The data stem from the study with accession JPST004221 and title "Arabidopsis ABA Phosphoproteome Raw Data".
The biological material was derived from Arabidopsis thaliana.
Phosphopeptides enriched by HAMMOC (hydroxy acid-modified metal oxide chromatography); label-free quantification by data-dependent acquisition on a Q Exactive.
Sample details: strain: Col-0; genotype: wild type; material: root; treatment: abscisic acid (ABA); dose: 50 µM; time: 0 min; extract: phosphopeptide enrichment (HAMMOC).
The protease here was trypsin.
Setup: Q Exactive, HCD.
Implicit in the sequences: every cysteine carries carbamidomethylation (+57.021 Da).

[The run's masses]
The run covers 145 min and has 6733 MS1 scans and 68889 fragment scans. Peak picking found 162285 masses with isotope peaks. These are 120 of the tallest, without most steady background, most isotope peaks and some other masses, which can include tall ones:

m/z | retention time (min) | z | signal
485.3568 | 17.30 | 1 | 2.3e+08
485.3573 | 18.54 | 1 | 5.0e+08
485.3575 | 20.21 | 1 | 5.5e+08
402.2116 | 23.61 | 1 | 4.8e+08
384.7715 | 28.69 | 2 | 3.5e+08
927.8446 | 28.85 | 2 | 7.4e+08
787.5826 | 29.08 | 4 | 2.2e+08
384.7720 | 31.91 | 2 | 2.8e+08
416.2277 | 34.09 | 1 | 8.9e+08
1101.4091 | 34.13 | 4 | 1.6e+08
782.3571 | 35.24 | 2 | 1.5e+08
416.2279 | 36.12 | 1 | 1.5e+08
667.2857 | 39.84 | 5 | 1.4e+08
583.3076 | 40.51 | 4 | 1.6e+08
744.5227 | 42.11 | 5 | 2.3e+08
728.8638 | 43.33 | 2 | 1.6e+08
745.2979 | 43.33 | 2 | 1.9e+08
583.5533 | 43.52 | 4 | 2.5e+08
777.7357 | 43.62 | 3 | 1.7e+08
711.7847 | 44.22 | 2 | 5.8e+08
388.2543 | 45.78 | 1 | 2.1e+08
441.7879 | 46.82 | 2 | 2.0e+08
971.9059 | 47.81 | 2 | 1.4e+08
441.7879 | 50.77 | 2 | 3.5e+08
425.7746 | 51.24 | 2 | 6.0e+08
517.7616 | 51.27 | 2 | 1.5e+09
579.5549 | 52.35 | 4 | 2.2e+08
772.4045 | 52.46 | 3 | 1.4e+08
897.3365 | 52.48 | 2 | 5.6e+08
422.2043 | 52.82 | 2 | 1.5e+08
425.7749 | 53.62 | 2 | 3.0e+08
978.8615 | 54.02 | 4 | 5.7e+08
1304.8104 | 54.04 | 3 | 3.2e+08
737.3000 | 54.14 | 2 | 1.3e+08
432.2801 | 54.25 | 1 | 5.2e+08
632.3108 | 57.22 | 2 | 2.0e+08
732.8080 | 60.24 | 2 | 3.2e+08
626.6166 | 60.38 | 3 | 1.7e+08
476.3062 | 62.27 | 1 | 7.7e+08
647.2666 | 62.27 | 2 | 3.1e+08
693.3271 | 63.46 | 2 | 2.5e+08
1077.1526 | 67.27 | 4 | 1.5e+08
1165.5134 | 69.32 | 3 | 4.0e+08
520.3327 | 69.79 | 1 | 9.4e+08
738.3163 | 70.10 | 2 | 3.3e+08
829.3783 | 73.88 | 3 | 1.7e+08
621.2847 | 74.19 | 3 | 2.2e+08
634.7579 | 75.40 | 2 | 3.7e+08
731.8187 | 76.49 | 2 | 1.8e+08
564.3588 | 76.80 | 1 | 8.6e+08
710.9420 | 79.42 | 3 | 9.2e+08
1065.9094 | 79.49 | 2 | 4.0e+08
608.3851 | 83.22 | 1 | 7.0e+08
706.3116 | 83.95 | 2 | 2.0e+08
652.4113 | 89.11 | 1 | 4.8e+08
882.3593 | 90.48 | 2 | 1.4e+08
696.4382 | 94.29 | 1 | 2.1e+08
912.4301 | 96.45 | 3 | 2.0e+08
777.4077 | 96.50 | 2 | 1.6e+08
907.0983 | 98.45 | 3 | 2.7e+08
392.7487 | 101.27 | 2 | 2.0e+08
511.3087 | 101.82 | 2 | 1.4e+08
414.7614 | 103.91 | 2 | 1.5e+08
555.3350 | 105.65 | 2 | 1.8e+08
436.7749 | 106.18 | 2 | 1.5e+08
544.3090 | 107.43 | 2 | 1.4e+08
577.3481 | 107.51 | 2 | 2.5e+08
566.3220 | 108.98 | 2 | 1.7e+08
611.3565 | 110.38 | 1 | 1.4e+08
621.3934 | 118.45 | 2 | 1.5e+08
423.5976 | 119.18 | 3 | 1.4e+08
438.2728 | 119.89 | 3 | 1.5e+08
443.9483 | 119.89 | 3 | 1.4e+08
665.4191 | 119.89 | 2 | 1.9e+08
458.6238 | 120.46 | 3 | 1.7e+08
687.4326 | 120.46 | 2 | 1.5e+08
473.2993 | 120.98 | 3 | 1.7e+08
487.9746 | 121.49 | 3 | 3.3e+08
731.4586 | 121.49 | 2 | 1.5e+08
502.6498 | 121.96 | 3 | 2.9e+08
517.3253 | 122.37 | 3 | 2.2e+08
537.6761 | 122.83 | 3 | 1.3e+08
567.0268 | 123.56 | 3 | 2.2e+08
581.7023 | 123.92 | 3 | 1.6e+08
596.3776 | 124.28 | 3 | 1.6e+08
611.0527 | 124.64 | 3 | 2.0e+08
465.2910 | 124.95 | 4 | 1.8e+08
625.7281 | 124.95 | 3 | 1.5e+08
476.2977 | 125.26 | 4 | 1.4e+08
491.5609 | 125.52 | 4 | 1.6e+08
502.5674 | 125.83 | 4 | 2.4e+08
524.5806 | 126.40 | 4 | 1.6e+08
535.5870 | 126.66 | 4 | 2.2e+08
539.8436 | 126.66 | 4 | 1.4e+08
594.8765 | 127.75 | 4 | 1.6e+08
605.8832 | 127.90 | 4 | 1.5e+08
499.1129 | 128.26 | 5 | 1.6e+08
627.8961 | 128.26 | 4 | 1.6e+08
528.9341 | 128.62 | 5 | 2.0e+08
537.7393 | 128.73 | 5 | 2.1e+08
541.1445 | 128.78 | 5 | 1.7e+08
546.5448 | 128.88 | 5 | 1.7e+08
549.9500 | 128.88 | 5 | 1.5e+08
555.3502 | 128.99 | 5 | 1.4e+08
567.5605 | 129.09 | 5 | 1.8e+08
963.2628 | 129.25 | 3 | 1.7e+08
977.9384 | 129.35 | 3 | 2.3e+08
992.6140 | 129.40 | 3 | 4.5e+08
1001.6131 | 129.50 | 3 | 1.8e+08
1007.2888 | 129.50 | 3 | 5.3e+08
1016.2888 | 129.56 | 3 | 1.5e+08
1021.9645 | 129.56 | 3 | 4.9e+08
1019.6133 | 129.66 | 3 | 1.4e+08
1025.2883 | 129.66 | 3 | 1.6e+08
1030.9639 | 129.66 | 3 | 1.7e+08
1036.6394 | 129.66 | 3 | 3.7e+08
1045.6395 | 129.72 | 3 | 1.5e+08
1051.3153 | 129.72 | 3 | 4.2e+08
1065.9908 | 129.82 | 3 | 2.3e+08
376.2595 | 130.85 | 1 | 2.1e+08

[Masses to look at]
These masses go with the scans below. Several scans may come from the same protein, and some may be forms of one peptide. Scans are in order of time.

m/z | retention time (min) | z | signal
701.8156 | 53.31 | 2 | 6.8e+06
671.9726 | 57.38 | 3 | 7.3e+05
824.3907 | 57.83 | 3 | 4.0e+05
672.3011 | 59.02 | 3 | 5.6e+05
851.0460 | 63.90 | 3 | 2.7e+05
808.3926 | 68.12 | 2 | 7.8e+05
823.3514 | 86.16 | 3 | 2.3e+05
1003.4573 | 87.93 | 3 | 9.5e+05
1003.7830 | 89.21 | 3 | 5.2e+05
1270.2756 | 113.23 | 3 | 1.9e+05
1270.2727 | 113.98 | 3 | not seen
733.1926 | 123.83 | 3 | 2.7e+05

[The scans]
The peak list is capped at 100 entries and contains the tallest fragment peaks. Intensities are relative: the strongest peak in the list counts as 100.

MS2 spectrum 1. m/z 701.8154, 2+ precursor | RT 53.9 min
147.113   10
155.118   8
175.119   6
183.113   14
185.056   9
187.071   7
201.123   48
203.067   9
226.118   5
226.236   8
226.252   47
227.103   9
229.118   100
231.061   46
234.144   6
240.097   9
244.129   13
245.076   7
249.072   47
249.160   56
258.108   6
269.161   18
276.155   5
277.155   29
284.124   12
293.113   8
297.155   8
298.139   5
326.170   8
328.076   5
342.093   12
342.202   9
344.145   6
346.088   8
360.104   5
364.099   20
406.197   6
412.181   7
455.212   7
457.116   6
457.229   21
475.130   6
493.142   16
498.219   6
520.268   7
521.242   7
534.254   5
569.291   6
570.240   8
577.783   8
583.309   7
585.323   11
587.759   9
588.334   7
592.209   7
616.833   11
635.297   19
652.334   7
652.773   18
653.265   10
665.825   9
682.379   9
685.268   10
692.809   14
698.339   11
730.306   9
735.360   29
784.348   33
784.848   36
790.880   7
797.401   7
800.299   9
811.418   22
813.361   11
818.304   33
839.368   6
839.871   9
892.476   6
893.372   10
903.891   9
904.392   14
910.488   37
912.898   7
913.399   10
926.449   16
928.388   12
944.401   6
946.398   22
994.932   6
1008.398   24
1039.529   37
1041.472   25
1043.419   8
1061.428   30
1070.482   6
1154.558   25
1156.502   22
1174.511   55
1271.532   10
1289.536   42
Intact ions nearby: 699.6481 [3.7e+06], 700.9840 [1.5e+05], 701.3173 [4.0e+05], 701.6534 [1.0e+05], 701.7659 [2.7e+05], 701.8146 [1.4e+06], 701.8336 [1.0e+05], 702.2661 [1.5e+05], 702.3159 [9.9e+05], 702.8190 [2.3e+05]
Possible identities: no reliable match

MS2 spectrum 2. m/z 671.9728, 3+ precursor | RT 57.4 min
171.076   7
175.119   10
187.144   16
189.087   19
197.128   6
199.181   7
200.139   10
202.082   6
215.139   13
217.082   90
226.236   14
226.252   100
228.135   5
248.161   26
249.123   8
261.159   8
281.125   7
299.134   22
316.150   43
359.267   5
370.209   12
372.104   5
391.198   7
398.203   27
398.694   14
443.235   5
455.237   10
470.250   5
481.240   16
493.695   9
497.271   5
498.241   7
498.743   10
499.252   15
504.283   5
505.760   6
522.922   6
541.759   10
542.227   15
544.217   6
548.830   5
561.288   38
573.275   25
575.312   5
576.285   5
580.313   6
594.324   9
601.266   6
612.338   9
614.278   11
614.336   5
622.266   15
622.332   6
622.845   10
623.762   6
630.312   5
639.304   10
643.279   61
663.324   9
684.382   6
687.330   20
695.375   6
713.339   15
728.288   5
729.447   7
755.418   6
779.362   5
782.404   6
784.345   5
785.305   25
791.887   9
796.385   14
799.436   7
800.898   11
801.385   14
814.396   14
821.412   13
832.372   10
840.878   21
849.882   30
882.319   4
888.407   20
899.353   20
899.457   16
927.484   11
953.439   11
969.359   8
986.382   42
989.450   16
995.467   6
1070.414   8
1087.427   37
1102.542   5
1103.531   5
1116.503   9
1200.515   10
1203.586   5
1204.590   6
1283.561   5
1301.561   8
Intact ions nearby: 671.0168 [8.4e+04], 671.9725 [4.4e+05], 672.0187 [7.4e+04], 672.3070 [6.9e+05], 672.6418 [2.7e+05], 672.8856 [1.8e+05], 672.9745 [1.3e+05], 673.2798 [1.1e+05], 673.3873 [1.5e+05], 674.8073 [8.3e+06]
Possible identities: {"TDVPSNVTLTSNGS[+79.9663]PSETK": 0.99}
Protein: Serine aminopeptidase S33 domain-containing protein (At3g23540, A0A5S9XFC1)
Annotated peaks: int TL-CO (187.144), a2 (189.087), int VP (197.128), int SN (202.082), int TL (215.139), b2 (217.082), y2 (248.161), int PSN-H2O (281.125), int PSN (299.134), b3 (316.150), int VPSN (398.203), y9²⁺ (493.695), int PSNVT (499.252), y10²⁺ (544.217), y5 (561.288), int PSNVTL (612.338), b6 (614.278), y6-H3PO4 (630.312), y7-H3PO4 (687.330), y6 (728.288), y7 (785.305), b8-H2O (796.385), y16-H3PO4²⁺ (800.898), b8 (814.396), y16-H2O²⁺ (840.878), y16²⁺ (849.882), y8-NH3 (882.319), y9-H3PO4 (888.407), y8 (899.353), b9 (927.484), y9-NH3 (969.359), y9 (986.382), y10-H3PO4 (989.450), y10 (1087.427), y11-H3PO4 (1102.542), y11 (1200.515), y12-H3PO4 (1203.586), y12-H3PO4 isotope (1204.590), y12-H2O (1283.561), y12 (1301.561)

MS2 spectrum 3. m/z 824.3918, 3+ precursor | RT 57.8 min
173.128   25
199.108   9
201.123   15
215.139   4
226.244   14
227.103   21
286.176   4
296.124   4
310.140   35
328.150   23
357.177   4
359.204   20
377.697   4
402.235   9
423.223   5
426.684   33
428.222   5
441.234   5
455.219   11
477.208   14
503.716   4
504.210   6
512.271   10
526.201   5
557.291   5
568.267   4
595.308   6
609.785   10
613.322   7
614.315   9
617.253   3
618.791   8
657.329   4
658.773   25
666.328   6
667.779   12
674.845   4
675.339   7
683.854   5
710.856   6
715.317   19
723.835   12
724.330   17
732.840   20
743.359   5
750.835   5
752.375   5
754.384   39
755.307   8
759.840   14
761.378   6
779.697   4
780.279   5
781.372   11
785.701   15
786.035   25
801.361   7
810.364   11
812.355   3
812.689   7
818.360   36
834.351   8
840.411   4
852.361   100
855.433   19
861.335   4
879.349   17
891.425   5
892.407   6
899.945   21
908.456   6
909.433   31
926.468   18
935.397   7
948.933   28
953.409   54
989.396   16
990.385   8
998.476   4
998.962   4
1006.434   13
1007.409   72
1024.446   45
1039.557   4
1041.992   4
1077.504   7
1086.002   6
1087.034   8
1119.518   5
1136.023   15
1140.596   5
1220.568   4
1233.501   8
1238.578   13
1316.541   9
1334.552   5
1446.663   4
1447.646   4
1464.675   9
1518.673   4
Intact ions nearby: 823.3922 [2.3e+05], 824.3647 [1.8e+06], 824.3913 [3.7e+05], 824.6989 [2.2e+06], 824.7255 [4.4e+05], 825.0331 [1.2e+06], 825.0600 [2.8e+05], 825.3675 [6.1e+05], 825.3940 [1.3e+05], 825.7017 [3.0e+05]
Possible identities: {"TVTSSVPGSLS[+79.9663]QKESETGDVPGTK": 0.40, "TVTSSVPGS[+79.9663]LSQKESETGDVPGTK": 0.25, "TVTSSVPGSLSQKES[+79.9663]ETGDVPGTK": 0.15, "TVTSSVPGSLSQKESET[+79.9663]GDVPGTK": 0.05}
Same sequence; the site is what is uncertain.
Protein: Serine aminopeptidase S33 domain-containing protein (At3g23540, A0A5S9XFC1)
Annotated peaks, taking the likeliest candidate: a2 (173.128), b2 (201.123), y4 (402.235), b6-H2O (557.291), b14-NH3²⁺ (732.840), y18-H3PO4²⁺ (899.945), y18²⁺ (948.933), y19²⁺ (998.476), y20²⁺ (1041.992), y22-H3PO4²⁺ (1087.034), y11 (1119.518), y22²⁺ (1136.023), b14-NH3 (1464.675)

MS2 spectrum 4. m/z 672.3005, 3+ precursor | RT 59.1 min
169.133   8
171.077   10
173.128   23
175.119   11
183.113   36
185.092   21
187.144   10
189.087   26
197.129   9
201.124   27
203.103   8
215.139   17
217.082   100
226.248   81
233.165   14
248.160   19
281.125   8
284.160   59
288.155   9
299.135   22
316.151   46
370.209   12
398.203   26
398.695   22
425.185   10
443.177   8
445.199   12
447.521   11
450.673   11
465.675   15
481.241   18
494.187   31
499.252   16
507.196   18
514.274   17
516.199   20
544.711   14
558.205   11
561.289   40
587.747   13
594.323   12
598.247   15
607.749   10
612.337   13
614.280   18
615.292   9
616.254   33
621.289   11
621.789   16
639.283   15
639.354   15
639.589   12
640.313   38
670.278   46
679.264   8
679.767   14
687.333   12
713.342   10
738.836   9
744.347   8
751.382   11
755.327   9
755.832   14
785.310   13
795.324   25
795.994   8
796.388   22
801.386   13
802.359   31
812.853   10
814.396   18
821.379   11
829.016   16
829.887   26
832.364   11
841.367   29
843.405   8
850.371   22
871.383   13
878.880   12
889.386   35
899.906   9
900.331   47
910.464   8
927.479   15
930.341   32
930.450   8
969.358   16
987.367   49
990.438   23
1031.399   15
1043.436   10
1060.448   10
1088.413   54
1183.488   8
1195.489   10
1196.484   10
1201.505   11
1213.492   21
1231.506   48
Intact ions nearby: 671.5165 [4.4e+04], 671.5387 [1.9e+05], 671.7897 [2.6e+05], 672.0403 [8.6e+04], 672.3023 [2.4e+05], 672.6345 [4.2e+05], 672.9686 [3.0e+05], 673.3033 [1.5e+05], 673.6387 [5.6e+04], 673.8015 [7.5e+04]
Relative to scan 2, this peptide measures about 0.98 Da heavier. Shared peaks include that scan's b2, b3, b6, b8, b9, y2 and y7. Moved by the same mass, divided by the ion's charge: scan 2's y8 to 900.331, y9 to 987.367, y9²⁺ to 494.187, y10 to 1088.413, y10²⁺ to 544.711.
Possible identities: {"TDVPSNVTLTSN[+0.9840]GSPS[+79.9663]ETK": 0.65}
Protein: Serine aminopeptidase S33 domain-containing protein (At3g23540, A0A5S9XFC1), if the peptide is right
Annotated peaks: a2 (189.087), b2 (217.082), y2 (248.160), int PSN-H2O (281.125), int VPS (284.160), a3 (288.155), int PSN (299.135), b3 (316.151), int VPSN (398.203), y9-H3PO4²⁺ (445.199), y8²⁺ (450.673), y9²⁺ (494.187), int PSNVT (499.252), y10²⁺ (544.711), int PSNVTL (612.337), b6 (614.280), y7-H3PO4 (687.333), b7 (713.342), y7 (785.310), b8-H2O (796.388), y16-H3PO4²⁺ (801.386), y8-H3PO4 (802.359), b8 (814.396), y16-H2O²⁺ (841.367), y16²⁺ (850.371), y9-H3PO4 (889.386), y17²⁺ (899.906), y8 (900.331), b9-NH3 (910.464), b9 (927.479), y9-H2O (969.358), y9 (987.367), y10-H3PO4 (990.438), y10 (1088.413), y11-H2O (1183.488), y11 (1201.505)

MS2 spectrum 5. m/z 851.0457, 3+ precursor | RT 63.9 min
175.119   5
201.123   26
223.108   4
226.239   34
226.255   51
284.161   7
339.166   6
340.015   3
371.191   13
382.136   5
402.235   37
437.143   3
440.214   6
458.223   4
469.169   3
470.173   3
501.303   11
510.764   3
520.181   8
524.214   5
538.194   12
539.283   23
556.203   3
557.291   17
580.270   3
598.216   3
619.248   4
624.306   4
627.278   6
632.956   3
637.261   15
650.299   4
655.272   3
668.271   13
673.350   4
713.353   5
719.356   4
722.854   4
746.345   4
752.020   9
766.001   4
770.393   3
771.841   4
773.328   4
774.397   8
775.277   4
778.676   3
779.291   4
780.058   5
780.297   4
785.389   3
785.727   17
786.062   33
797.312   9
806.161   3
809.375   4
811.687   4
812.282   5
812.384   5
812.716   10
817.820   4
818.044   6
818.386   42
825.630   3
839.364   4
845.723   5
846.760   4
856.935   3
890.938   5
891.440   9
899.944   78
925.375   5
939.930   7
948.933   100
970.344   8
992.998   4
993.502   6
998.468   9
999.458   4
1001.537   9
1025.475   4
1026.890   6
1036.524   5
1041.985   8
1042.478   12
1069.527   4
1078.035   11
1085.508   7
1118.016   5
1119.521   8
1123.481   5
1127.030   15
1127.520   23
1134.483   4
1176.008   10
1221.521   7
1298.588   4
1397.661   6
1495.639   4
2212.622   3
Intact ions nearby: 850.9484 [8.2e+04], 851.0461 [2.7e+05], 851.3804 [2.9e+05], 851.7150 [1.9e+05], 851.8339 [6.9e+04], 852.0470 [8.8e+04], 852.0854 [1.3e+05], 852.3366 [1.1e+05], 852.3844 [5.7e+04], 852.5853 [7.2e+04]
Possible identities: {"TVT[+79.9663]SSVPGSLS[+79.9663]QKESETGDVPGTK": 0.95}
Protein: Serine aminopeptidase S33 domain-containing protein (At3g23540, A0A5S9XFC1)
Annotated peaks: b2 (201.123), b3-H3PO4 (284.161), b4-H3PO4 (371.191), b3 (382.136), y4 (402.235), b5-H3PO4 (458.223), b4 (469.169), y5 (501.303), b5-H2O (538.194), b5 (556.203), b6-H3PO4 (557.291), y12²⁺ (624.306), a6 (627.278), b6-H2O (637.261), b6 (655.272), y7 (673.350), y14-H3PO4²⁺ (722.854), y14²⁺ (771.841), y8 (774.397), prec-H3PO4³⁺ (818.386), y18-H3PO4²⁺ (899.944), y18-H2O²⁺ (939.930), y18²⁺ (948.933), y20-H3PO4²⁺ (992.998), y20-H3PO4²⁺ isotope (993.502), y19²⁺ (998.468), y21-H3PO4²⁺ (1036.524), y20²⁺ (1041.985), y20²⁺ isotope (1042.478), y21²⁺ (1085.508), y11 (1119.521), y22-H3PO4²⁺ (1127.030), y22²⁺ (1176.008)

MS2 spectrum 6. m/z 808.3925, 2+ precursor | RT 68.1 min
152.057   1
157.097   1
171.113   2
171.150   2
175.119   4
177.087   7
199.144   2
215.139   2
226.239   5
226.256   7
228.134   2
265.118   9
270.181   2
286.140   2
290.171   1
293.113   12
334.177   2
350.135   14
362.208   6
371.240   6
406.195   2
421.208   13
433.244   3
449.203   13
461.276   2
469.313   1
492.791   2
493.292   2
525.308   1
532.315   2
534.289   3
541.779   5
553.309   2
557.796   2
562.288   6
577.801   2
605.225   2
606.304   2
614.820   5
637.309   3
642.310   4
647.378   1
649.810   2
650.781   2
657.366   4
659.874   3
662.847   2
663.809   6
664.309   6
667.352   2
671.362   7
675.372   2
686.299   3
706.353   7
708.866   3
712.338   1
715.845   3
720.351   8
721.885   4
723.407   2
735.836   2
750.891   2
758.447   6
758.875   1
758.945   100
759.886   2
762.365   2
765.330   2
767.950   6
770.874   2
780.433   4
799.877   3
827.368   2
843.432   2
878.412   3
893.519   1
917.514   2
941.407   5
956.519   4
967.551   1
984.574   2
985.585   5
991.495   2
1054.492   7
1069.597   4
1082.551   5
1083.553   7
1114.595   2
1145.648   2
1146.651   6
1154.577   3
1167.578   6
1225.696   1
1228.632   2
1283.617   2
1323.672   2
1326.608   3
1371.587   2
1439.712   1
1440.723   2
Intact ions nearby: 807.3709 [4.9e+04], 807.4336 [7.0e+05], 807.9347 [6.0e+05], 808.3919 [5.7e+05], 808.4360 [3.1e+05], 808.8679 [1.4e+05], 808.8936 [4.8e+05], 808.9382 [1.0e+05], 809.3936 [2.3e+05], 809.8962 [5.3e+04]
Possible identities: {"YEGVILNKS[+79.9663]QNITG": 0.99}
Protein: Large ribosomal subunit protein uL5z (RPL11A, P42795) (or a close relative)
Annotated peaks: y2 (177.087), a2 (265.118), int GVI (270.181), int EGV (286.140), y3 (290.171), b2 (293.113), b3 (350.135), a4 (421.208), b4 (449.203), int ILNK (469.313), a5 (534.289), b10-H3PO4²⁺ (557.796), b5 (562.288), b11-H3PO4²⁺ (614.820), a6 (647.378), b6-H2O (657.366), b11²⁺ (663.809), b11²⁺ isotope (664.309), b12-H3PO4²⁺ (671.362), b6 (675.372), b12²⁺ (720.351), b13-H3PO4²⁺ (721.885), b13-NH3²⁺ (762.365), b13²⁺ (770.874), prec-NH3²⁺ (799.877), y7 (827.368), y8-H3PO4 (843.432), b8 (917.514), y8 (941.407), y9-H3PO4 (956.519), y9 (1054.492), y10-H3PO4 (1069.597), b10-H3PO4 (1114.595), y10 (1167.578), y12-H3PO4 (1225.696), b11-H3PO4 (1228.632), y12 (1323.672), b11 (1326.608)

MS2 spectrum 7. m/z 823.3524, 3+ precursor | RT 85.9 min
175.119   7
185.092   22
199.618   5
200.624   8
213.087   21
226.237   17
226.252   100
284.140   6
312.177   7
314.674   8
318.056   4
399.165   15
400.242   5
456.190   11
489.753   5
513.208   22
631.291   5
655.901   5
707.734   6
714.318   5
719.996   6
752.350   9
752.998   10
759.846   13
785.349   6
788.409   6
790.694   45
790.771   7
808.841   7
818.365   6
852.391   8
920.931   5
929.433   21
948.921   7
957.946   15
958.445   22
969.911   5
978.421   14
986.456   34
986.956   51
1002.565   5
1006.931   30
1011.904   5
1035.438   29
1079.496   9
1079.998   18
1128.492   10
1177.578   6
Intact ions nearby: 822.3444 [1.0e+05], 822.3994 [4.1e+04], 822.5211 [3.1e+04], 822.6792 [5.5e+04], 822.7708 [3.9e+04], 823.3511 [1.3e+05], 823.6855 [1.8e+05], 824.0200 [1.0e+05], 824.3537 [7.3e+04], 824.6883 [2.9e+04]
Possible identities: {"DPWGGPLEINTADSATDDDRS[+79.9663]R": 0.80, "DPWGGPLEINTADS[+79.9663]ATDDDRSR": 0.05}
Same sequence; the site is what is uncertain.
Protein: Endoglucanase 25 (KOR, Q38890)
Annotated peaks, taking the likeliest candidate: y1 (175.119), a2 (185.092), y3-H3PO4²⁺ (200.624), b2 (213.087), int PW (284.140), b3 (399.165), y3-H3PO4 (400.242), b4 (456.190), b5 (513.208), y14-H3PO4²⁺ (759.846), prec-H3PO4³⁺ (790.694), y14²⁺ (808.841), b8 (852.391), y17-H3PO4²⁺ (929.433), y18-H3PO4²⁺ (957.946), y18-H3PO4²⁺ isotope (958.445), y17-NH3²⁺ (969.911), y17²⁺ (978.421), y19-H3PO4²⁺ (986.456), y19-H3PO4²⁺ isotope (986.956), y18²⁺ (1006.931), y19²⁺ (1035.438), y20²⁺ (1128.492)

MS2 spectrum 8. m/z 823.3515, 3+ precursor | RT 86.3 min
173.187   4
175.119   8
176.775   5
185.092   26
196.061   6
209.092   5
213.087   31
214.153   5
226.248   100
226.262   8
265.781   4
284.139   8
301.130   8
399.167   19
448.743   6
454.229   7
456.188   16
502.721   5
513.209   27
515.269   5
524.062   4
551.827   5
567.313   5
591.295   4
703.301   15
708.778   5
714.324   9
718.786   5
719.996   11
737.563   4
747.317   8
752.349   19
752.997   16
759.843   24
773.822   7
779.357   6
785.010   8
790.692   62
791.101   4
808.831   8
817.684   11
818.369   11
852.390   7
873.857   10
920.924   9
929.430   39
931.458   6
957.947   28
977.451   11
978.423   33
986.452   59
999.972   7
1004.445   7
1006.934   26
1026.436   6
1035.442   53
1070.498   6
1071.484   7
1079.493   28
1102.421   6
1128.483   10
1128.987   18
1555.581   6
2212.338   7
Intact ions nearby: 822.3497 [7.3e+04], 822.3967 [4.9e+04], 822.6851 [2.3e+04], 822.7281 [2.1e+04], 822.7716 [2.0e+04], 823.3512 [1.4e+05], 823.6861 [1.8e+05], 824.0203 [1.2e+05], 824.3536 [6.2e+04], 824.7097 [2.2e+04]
Possible identities: {"DPWGGPLEINTADSATDDDRS[+79.9663]R": 0.70, "DPWGGPLEINTADS[+79.9663]ATDDDRSR": 0.10, "DPWGGPLEINTADSAT[+79.9663]DDDRSR": 0.05}
Same sequence; the site is what is uncertain.
Protein: Endoglucanase 25 (KOR, Q38890)
Annotated peaks, taking the likeliest candidate: y1 (175.119), a2 (185.092), b2 (213.087), int PW (284.139), int WGG (301.130), b3 (399.167), b4 (456.188), y9-H3PO4²⁺ (502.721), b5 (513.209), y4-H3PO4 (515.269), int PLEIN (567.313), y13-H3PO4²⁺ (703.301), y14-H3PO4²⁺ (759.843), y21³⁺ (785.010), prec-H3PO4³⁺ (790.692), y14²⁺ (808.831), b8 (852.390), y17-H3PO4²⁺ (929.430), y18-H3PO4²⁺ (957.947), y17²⁺ (978.423), y19-H3PO4²⁺ (986.452), y9-H3PO4 (1004.445), y18²⁺ (1006.934), y19-H2O²⁺ (1026.436), y19²⁺ (1035.442), y20-H3PO4²⁺ (1079.493), y9 (1102.421), y20²⁺ (1128.483), y20²⁺ isotope (1128.987)

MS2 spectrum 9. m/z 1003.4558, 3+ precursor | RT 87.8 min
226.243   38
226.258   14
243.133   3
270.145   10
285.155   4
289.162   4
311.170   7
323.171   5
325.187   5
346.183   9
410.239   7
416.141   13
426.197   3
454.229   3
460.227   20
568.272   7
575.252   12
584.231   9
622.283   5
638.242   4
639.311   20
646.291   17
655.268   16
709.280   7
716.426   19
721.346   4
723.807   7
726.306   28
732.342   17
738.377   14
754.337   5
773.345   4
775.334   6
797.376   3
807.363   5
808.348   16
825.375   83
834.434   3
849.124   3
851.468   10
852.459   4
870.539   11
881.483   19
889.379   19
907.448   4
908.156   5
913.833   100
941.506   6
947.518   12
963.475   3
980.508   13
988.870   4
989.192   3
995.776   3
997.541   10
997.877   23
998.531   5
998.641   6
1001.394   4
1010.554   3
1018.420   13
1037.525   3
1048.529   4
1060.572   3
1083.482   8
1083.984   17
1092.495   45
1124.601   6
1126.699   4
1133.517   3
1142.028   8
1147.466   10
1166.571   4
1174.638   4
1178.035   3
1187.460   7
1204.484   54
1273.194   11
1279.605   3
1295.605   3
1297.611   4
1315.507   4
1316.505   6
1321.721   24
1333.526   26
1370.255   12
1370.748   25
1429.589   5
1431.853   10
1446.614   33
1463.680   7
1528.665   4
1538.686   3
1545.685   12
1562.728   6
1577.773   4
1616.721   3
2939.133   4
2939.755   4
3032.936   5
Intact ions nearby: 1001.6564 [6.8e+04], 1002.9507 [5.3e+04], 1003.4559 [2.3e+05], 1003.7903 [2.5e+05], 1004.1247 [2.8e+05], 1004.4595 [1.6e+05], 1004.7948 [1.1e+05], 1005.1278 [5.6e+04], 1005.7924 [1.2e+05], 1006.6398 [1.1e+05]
Possible identities: {"ADNDPAAAVPLNENAVLEGEENEADNGNR": 0.99}
Protein: Transmembrane protein (EBS7, Q9SZR6)
Annotated peaks: int LE (243.133), int NAV (285.155), y2 (289.162), int PAAA (311.170), int PLN (325.187), y3 (346.183), int PAAAV (410.239), b4 (416.141), int PLNE (454.229), y4 (460.227), int PLNEN (568.272), y5 (575.252), b6 (584.231), b7-NH3 (638.242), int PLNENA (639.311), y6 (646.291), b7 (655.268), b8-NH3 (709.280), y13²⁺ (723.807), b8 (726.306), y14²⁺ (773.345), y7 (775.334), a9 (797.376), b9-H2O (807.363), b9-NH3 (808.348), b9 (825.375), y8 (889.379), y9-NH3 (1001.394), y9 (1018.420), y20-H2O²⁺ (1083.482), y20-NH3²⁺ (1083.984), y20²⁺ (1092.495), y21-NH3²⁺ (1133.517), y21²⁺ (1142.028), y10 (1147.466), y11-NH3 (1187.460), y11 (1204.484), y12-H2O (1315.507), y12-NH3 (1316.505), y12 (1333.526), y13-NH3 (1429.589), y13 (1446.614), b15 (1463.680), y14-NH3 (1528.665), y14 (1545.685), y15 (1616.721)

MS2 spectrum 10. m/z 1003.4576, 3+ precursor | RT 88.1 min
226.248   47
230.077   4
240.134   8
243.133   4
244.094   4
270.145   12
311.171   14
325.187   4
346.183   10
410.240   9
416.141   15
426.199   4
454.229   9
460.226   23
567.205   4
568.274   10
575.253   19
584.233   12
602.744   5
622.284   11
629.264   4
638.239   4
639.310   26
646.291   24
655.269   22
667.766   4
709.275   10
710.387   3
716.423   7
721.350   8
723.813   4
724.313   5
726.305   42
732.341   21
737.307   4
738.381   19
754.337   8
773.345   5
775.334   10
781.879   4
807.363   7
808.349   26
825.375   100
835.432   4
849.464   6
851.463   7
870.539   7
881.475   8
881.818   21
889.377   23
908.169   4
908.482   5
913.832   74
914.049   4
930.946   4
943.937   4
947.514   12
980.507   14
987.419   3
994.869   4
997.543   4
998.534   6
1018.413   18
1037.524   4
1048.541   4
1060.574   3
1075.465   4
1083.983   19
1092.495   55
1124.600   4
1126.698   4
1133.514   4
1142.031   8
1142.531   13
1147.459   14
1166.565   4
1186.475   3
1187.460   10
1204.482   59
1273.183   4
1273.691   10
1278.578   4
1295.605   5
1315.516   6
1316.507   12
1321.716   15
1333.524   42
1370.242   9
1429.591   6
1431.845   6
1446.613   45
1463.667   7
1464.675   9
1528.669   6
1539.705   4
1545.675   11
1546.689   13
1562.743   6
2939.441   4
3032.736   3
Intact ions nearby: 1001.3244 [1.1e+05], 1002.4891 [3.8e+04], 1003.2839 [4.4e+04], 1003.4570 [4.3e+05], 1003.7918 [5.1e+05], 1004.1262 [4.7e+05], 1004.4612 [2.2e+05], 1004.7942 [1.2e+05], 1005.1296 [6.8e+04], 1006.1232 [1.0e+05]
Same precursor as scan 9 and at about the same time. The peaks in common include that scan's y11, y12, y13, y13²⁺, y14, y14²⁺, y20²⁺ and y21²⁺.
Possible identities: {"ADNDPAAAVPLNENAVLEGEENEADNGNR": 0.99}
Protein: Transmembrane protein (EBS7, Q9SZR6)
Annotated peaks: int DN (230.077), int PAA (240.134), int LE (243.133), int NE (244.094), int PAAA (311.171), int PLN (325.187), y3 (346.183), int PAAAV (410.240), b4 (416.141), int PLNE (454.229), y4 (460.226), b6-NH3 (567.205), int PLNEN (568.274), y5 (575.253), b6 (584.233), y11²⁺ (602.744), y6-NH3 (629.264), b7-NH3 (638.239), int PLNENA (639.310), y6 (646.291), b7 (655.269), b8-NH3 (709.275), y13²⁺ (723.813), y13²⁺ isotope (724.313), b8 (726.305), y14²⁺ (773.345), y7 (775.334), b9-H2O (807.363), b9-NH3 (808.349), b9 (825.375), y8 (889.377), y18²⁺ (987.419), y9 (1018.413), y20-NH3²⁺ (1083.983), y20²⁺ (1092.495), y21-NH3²⁺ (1133.514), y21²⁺ (1142.031), y21²⁺ isotope (1142.531), y10 (1147.459), y11-H2O (1186.475), y11-NH3 (1187.460), y11 (1204.482), y12-H2O (1315.516), y12-NH3 (1316.507), y12 (1333.524), y13-NH3 (1429.591), y13 (1446.613), b15 (1463.667), b15 isotope (1464.675), y14 (1545.675), y14 isotope (1546.689), b16 (1562.743)

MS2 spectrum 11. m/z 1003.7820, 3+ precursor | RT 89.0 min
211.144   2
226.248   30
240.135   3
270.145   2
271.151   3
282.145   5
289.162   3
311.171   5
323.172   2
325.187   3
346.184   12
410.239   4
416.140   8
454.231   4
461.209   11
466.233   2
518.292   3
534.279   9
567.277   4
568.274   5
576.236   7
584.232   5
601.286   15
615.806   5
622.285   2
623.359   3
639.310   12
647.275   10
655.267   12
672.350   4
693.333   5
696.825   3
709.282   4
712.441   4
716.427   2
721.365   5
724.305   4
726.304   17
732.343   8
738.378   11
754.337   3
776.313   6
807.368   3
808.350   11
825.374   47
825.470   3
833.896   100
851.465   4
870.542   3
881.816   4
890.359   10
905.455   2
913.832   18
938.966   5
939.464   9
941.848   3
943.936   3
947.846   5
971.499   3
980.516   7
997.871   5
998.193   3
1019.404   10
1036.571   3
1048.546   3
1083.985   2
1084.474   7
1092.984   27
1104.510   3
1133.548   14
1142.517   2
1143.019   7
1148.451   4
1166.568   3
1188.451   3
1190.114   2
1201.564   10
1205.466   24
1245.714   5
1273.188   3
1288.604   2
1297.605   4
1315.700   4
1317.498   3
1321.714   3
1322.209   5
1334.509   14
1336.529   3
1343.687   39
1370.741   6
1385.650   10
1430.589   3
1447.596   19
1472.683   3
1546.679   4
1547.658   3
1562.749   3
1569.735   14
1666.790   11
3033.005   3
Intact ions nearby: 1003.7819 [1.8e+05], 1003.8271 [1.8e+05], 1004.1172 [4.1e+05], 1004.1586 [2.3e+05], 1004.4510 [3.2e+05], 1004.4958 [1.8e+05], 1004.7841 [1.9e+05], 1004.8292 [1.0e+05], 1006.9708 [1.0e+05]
Compared with scan 10, this peptide measures about 0.97 Da heavier. Recurring here: scan 10's b4, b6, b7, b8, b9, b16 and y3. Moved by the same mass: that scan's y4 to 461.209, y5 to 576.236, y6 to 647.275, y7 to 776.313, y8 to 890.359.
Possible identities: {"ADNDPAAAVPLNENAVLEGEENEADN[+0.9840]GNR": 0.99}
Protein: Transmembrane protein (EBS7, Q9SZR6)
Annotated peaks: int PAA (240.135), y2-H2O (271.151), y2 (289.162), int PAAA (311.171), int PLN (325.187), y3 (346.184), int PAAAV (410.239), b4 (416.140), int PLNE (454.231), y4 (461.209), int PLNEN (568.274), y5 (576.236), b6 (584.232), int PLNENA (639.310), y6 (647.275), b7 (655.267), b8-NH3 (709.282), y13²⁺ (724.305), b8 (726.304), y7 (776.313), b9-H2O (807.368), b9-NH3 (808.350), b9 (825.374), y8 (890.359), y9 (1019.404), y20-H2O²⁺ (1083.985), y20-NH3²⁺ (1084.474), y20²⁺ (1092.984), y21²⁺ (1142.517), y10 (1148.451), y11-NH3 (1188.451), y11 (1205.466), y25-H2O²⁺ (1288.604), y25²⁺ (1297.605), y12 (1334.509), y13 (1447.596), b16 (1562.749)

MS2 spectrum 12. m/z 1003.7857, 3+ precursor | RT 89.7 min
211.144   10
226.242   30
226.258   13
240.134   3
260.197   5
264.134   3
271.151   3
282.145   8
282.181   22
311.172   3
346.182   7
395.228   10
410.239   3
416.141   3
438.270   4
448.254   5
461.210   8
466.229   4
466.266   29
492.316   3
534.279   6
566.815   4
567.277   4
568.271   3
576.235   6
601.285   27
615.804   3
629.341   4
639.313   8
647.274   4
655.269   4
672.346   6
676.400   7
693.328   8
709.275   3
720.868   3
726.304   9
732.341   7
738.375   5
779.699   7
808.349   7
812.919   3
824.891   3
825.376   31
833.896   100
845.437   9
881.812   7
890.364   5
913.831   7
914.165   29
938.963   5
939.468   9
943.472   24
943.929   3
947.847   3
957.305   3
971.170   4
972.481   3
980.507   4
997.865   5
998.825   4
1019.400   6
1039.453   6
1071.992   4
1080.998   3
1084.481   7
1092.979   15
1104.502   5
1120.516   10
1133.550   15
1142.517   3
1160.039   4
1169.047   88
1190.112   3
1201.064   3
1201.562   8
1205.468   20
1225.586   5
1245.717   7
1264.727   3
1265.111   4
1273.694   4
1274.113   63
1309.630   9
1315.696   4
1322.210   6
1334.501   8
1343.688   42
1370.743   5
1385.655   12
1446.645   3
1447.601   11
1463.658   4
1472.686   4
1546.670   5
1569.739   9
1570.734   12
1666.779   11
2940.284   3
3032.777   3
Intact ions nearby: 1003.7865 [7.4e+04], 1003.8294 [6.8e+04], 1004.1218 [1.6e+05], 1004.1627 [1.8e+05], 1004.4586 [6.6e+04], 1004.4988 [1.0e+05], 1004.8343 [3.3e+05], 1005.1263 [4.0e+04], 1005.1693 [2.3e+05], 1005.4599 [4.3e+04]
The same precursor as scan 11. Recurring here: scan 11's y6, y8, y9, y11, y12, y13, y20²⁺ and y21²⁺.
Possible identities: {"ADNDPAAAVPLNENAVLEGEENEADN[+0.9840]GNR": 0.98}
Protein: Transmembrane protein (EBS7, Q9SZR6)
Annotated peaks: int PAA (240.134), y2-H2O (271.151), int PAAA (311.172), y3 (346.182), int PAAAV (410.239), b4 (416.141), y4 (461.210), int PLNEN (568.271), y5 (576.235), int PLNENA (639.313), y6 (647.274), b7 (655.269), b8-NH3 (709.275), b8 (726.304), b9-NH3 (808.349), b9 (825.376), y8 (890.364), y9 (1019.400), y20-NH3²⁺ (1084.481), y20²⁺ (1092.979), y21²⁺ (1142.517), y22-H2O²⁺ (1169.047), y11 (1205.468), y12 (1334.501), b15-NH3 (1446.645), y13 (1447.601), b15 (1463.658), y14 (1546.670)

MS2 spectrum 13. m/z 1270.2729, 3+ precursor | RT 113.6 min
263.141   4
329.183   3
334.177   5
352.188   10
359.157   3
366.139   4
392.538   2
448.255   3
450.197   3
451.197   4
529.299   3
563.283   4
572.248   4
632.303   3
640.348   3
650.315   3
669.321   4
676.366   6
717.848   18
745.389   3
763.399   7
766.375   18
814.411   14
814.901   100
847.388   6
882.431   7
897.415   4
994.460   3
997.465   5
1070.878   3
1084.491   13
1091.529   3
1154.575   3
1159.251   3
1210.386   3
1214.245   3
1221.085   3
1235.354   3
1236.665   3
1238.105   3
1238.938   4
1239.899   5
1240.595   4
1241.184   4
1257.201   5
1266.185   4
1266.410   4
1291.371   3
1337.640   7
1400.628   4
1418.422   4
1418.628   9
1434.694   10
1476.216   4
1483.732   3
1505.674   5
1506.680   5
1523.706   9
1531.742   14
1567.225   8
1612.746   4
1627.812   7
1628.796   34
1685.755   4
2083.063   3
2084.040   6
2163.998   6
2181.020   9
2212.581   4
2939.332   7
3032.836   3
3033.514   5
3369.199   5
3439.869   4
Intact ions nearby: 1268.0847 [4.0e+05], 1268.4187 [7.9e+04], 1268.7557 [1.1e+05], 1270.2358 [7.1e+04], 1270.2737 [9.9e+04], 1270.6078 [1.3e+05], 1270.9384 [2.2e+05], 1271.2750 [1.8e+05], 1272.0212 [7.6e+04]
Possible identities: {"FSSQLISPPSPLPLDY[+79.9663]TQEPPPPGVSN[+0.9840]GASLEYSR": 0.90}
Protein: At4g10100 (At4g10110, Q8GW25)
Annotated peaks: int SQL (329.183), y5²⁺ (334.177), int TQE (359.157), int PPPGV (448.255), b4 (450.197), b5 (563.283), y5-NH3 (650.315), y13²⁺ (669.321), b6 (676.366), y14²⁺ (717.848), b7-H2O (745.389), b7 (763.399), y15²⁺ (766.375), y16²⁺ (814.901), y8 (882.431), y9 (997.465), y10 (1084.491), b12-H2O (1236.665), y13 (1337.640), y14 (1434.694), y28²⁺ (1523.706), y15 (1531.742), y29²⁺ (1567.225), y16 (1628.796), b19-NH3 (2163.998), b19 (2181.020)

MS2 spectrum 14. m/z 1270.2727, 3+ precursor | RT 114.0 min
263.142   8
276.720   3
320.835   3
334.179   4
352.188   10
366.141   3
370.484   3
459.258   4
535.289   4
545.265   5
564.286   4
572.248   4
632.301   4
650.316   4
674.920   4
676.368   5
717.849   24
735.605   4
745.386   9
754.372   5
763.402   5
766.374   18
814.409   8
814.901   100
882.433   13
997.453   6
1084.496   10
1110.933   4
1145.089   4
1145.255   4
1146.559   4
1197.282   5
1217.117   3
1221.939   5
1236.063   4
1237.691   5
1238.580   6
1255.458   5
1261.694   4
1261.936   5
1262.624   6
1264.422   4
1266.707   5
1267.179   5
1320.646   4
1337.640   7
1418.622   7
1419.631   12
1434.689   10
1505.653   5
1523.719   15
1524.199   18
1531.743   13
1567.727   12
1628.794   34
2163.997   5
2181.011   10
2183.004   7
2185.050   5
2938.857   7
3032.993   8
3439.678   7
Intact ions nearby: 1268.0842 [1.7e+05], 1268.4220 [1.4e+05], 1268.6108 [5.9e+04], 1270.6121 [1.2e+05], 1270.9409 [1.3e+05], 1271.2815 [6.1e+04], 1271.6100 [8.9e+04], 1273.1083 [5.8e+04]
Same precursor as scan 13 and at about the same time. The peaks in common include scan 13's y13, y14, y14²⁺, y15, y15²⁺, y16, y16²⁺ and y28²⁺.
Possible identities: {"FSSQLISPPSPLPLDY[+79.9663]TQEPPPPGVSN[+0.9840]GASLEYSR": 0.90}
Protein: At4g10100 (At4g10110, Q8GW25)
Annotated peaks: y5²⁺ (334.179), int PPPGVS (535.289), y5-NH3 (650.316), b6 (676.368), y14²⁺ (717.849), b7-H2O (745.386), y6 (754.372), b7 (763.402), y15²⁺ (766.374), y16²⁺ (814.901), y8 (882.433), y9 (997.453), y10 (1084.496), y13 (1337.640), y14 (1434.689), y28²⁺ (1523.719), y15 (1531.743), y16 (1628.794), b19-NH3 (2163.997), b19 (2181.011)

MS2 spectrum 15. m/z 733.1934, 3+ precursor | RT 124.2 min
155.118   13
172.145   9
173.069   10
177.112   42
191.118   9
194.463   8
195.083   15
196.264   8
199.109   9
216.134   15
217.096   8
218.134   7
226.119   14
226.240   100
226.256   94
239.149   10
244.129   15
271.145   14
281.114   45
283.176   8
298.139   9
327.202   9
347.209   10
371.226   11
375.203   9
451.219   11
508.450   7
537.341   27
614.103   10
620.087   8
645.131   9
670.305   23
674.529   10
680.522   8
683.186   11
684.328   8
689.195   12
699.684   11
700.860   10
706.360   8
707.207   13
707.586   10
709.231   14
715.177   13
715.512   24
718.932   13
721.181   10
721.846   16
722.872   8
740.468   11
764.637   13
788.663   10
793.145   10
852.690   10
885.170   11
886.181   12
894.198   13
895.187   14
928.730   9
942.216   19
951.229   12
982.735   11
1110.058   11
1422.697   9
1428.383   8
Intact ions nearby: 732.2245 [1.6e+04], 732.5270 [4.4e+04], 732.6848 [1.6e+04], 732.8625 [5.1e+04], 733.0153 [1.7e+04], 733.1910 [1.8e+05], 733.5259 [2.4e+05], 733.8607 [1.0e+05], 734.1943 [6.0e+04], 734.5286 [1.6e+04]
Possible identities: unassigned

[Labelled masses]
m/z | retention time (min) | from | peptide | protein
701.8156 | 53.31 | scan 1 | unknown | -
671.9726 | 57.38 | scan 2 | TDVPSNVTLTSNGS[+79.9663]PSETK | Serine aminopeptidase S33 domain-containing protein (A0A5S9XFC1)
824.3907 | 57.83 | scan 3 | TVTSSVPGSLS[+79.9663]QKESETGDVPGTK (site uncertain) | Serine aminopeptidase S33 domain-containing protein (A0A5S9XFC1)
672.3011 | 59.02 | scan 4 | TDVPSNVTLTSN[+0.9840]GSPS[+79.9663]ETK (uncertain) | Serine aminopeptidase S33 domain-containing protein (A0A5S9XFC1), if the peptide is right
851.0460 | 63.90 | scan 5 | TVT[+79.9663]SSVPGSLS[+79.9663]QKESETGDVPGTK | Serine aminopeptidase S33 domain-containing protein (A0A5S9XFC1)
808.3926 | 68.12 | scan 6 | YEGVILNKS[+79.9663]QNITG | RPL11A (or a close relative)
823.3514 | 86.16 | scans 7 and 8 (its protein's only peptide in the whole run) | DPWGGPLEINTADSATDDDRS[+79.9663]R (site uncertain) | KOR (rests on one peptide)
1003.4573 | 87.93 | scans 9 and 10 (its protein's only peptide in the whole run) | ADNDPAAAVPLNENAVLEGEENEADNGNR | EBS7 (rests on one peptide)
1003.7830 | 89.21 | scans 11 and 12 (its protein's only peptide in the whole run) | ADNDPAAAVPLNENAVLEGEENEADN[+0.9840]GNR | EBS7 (rests on one peptide)
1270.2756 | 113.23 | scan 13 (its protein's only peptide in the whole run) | FSSQLISPPSPLPLDY[+79.9663]TQEPPPPGVSN[+0.9840]GASLEYSR | At4g10100 (Q8GW25) (rests on one peptide)
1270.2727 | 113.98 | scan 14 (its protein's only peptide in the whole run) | FSSQLISPPSPLPLDY[+79.9663]TQEPPPPGVSN[+0.9840]GASLEYSR | At4g10100 (Q8GW25) (rests on one peptide)
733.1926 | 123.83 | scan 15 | unknown | -

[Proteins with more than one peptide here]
- Scans 2, 3 and 5: 2 peptides of Serine aminopeptidase S33 domain-containing protein (At3g23540, A0A5S9XFC1). These scans cover residues 343-361 and 511-534 of its 566 residues. Scan 4 may belong here too.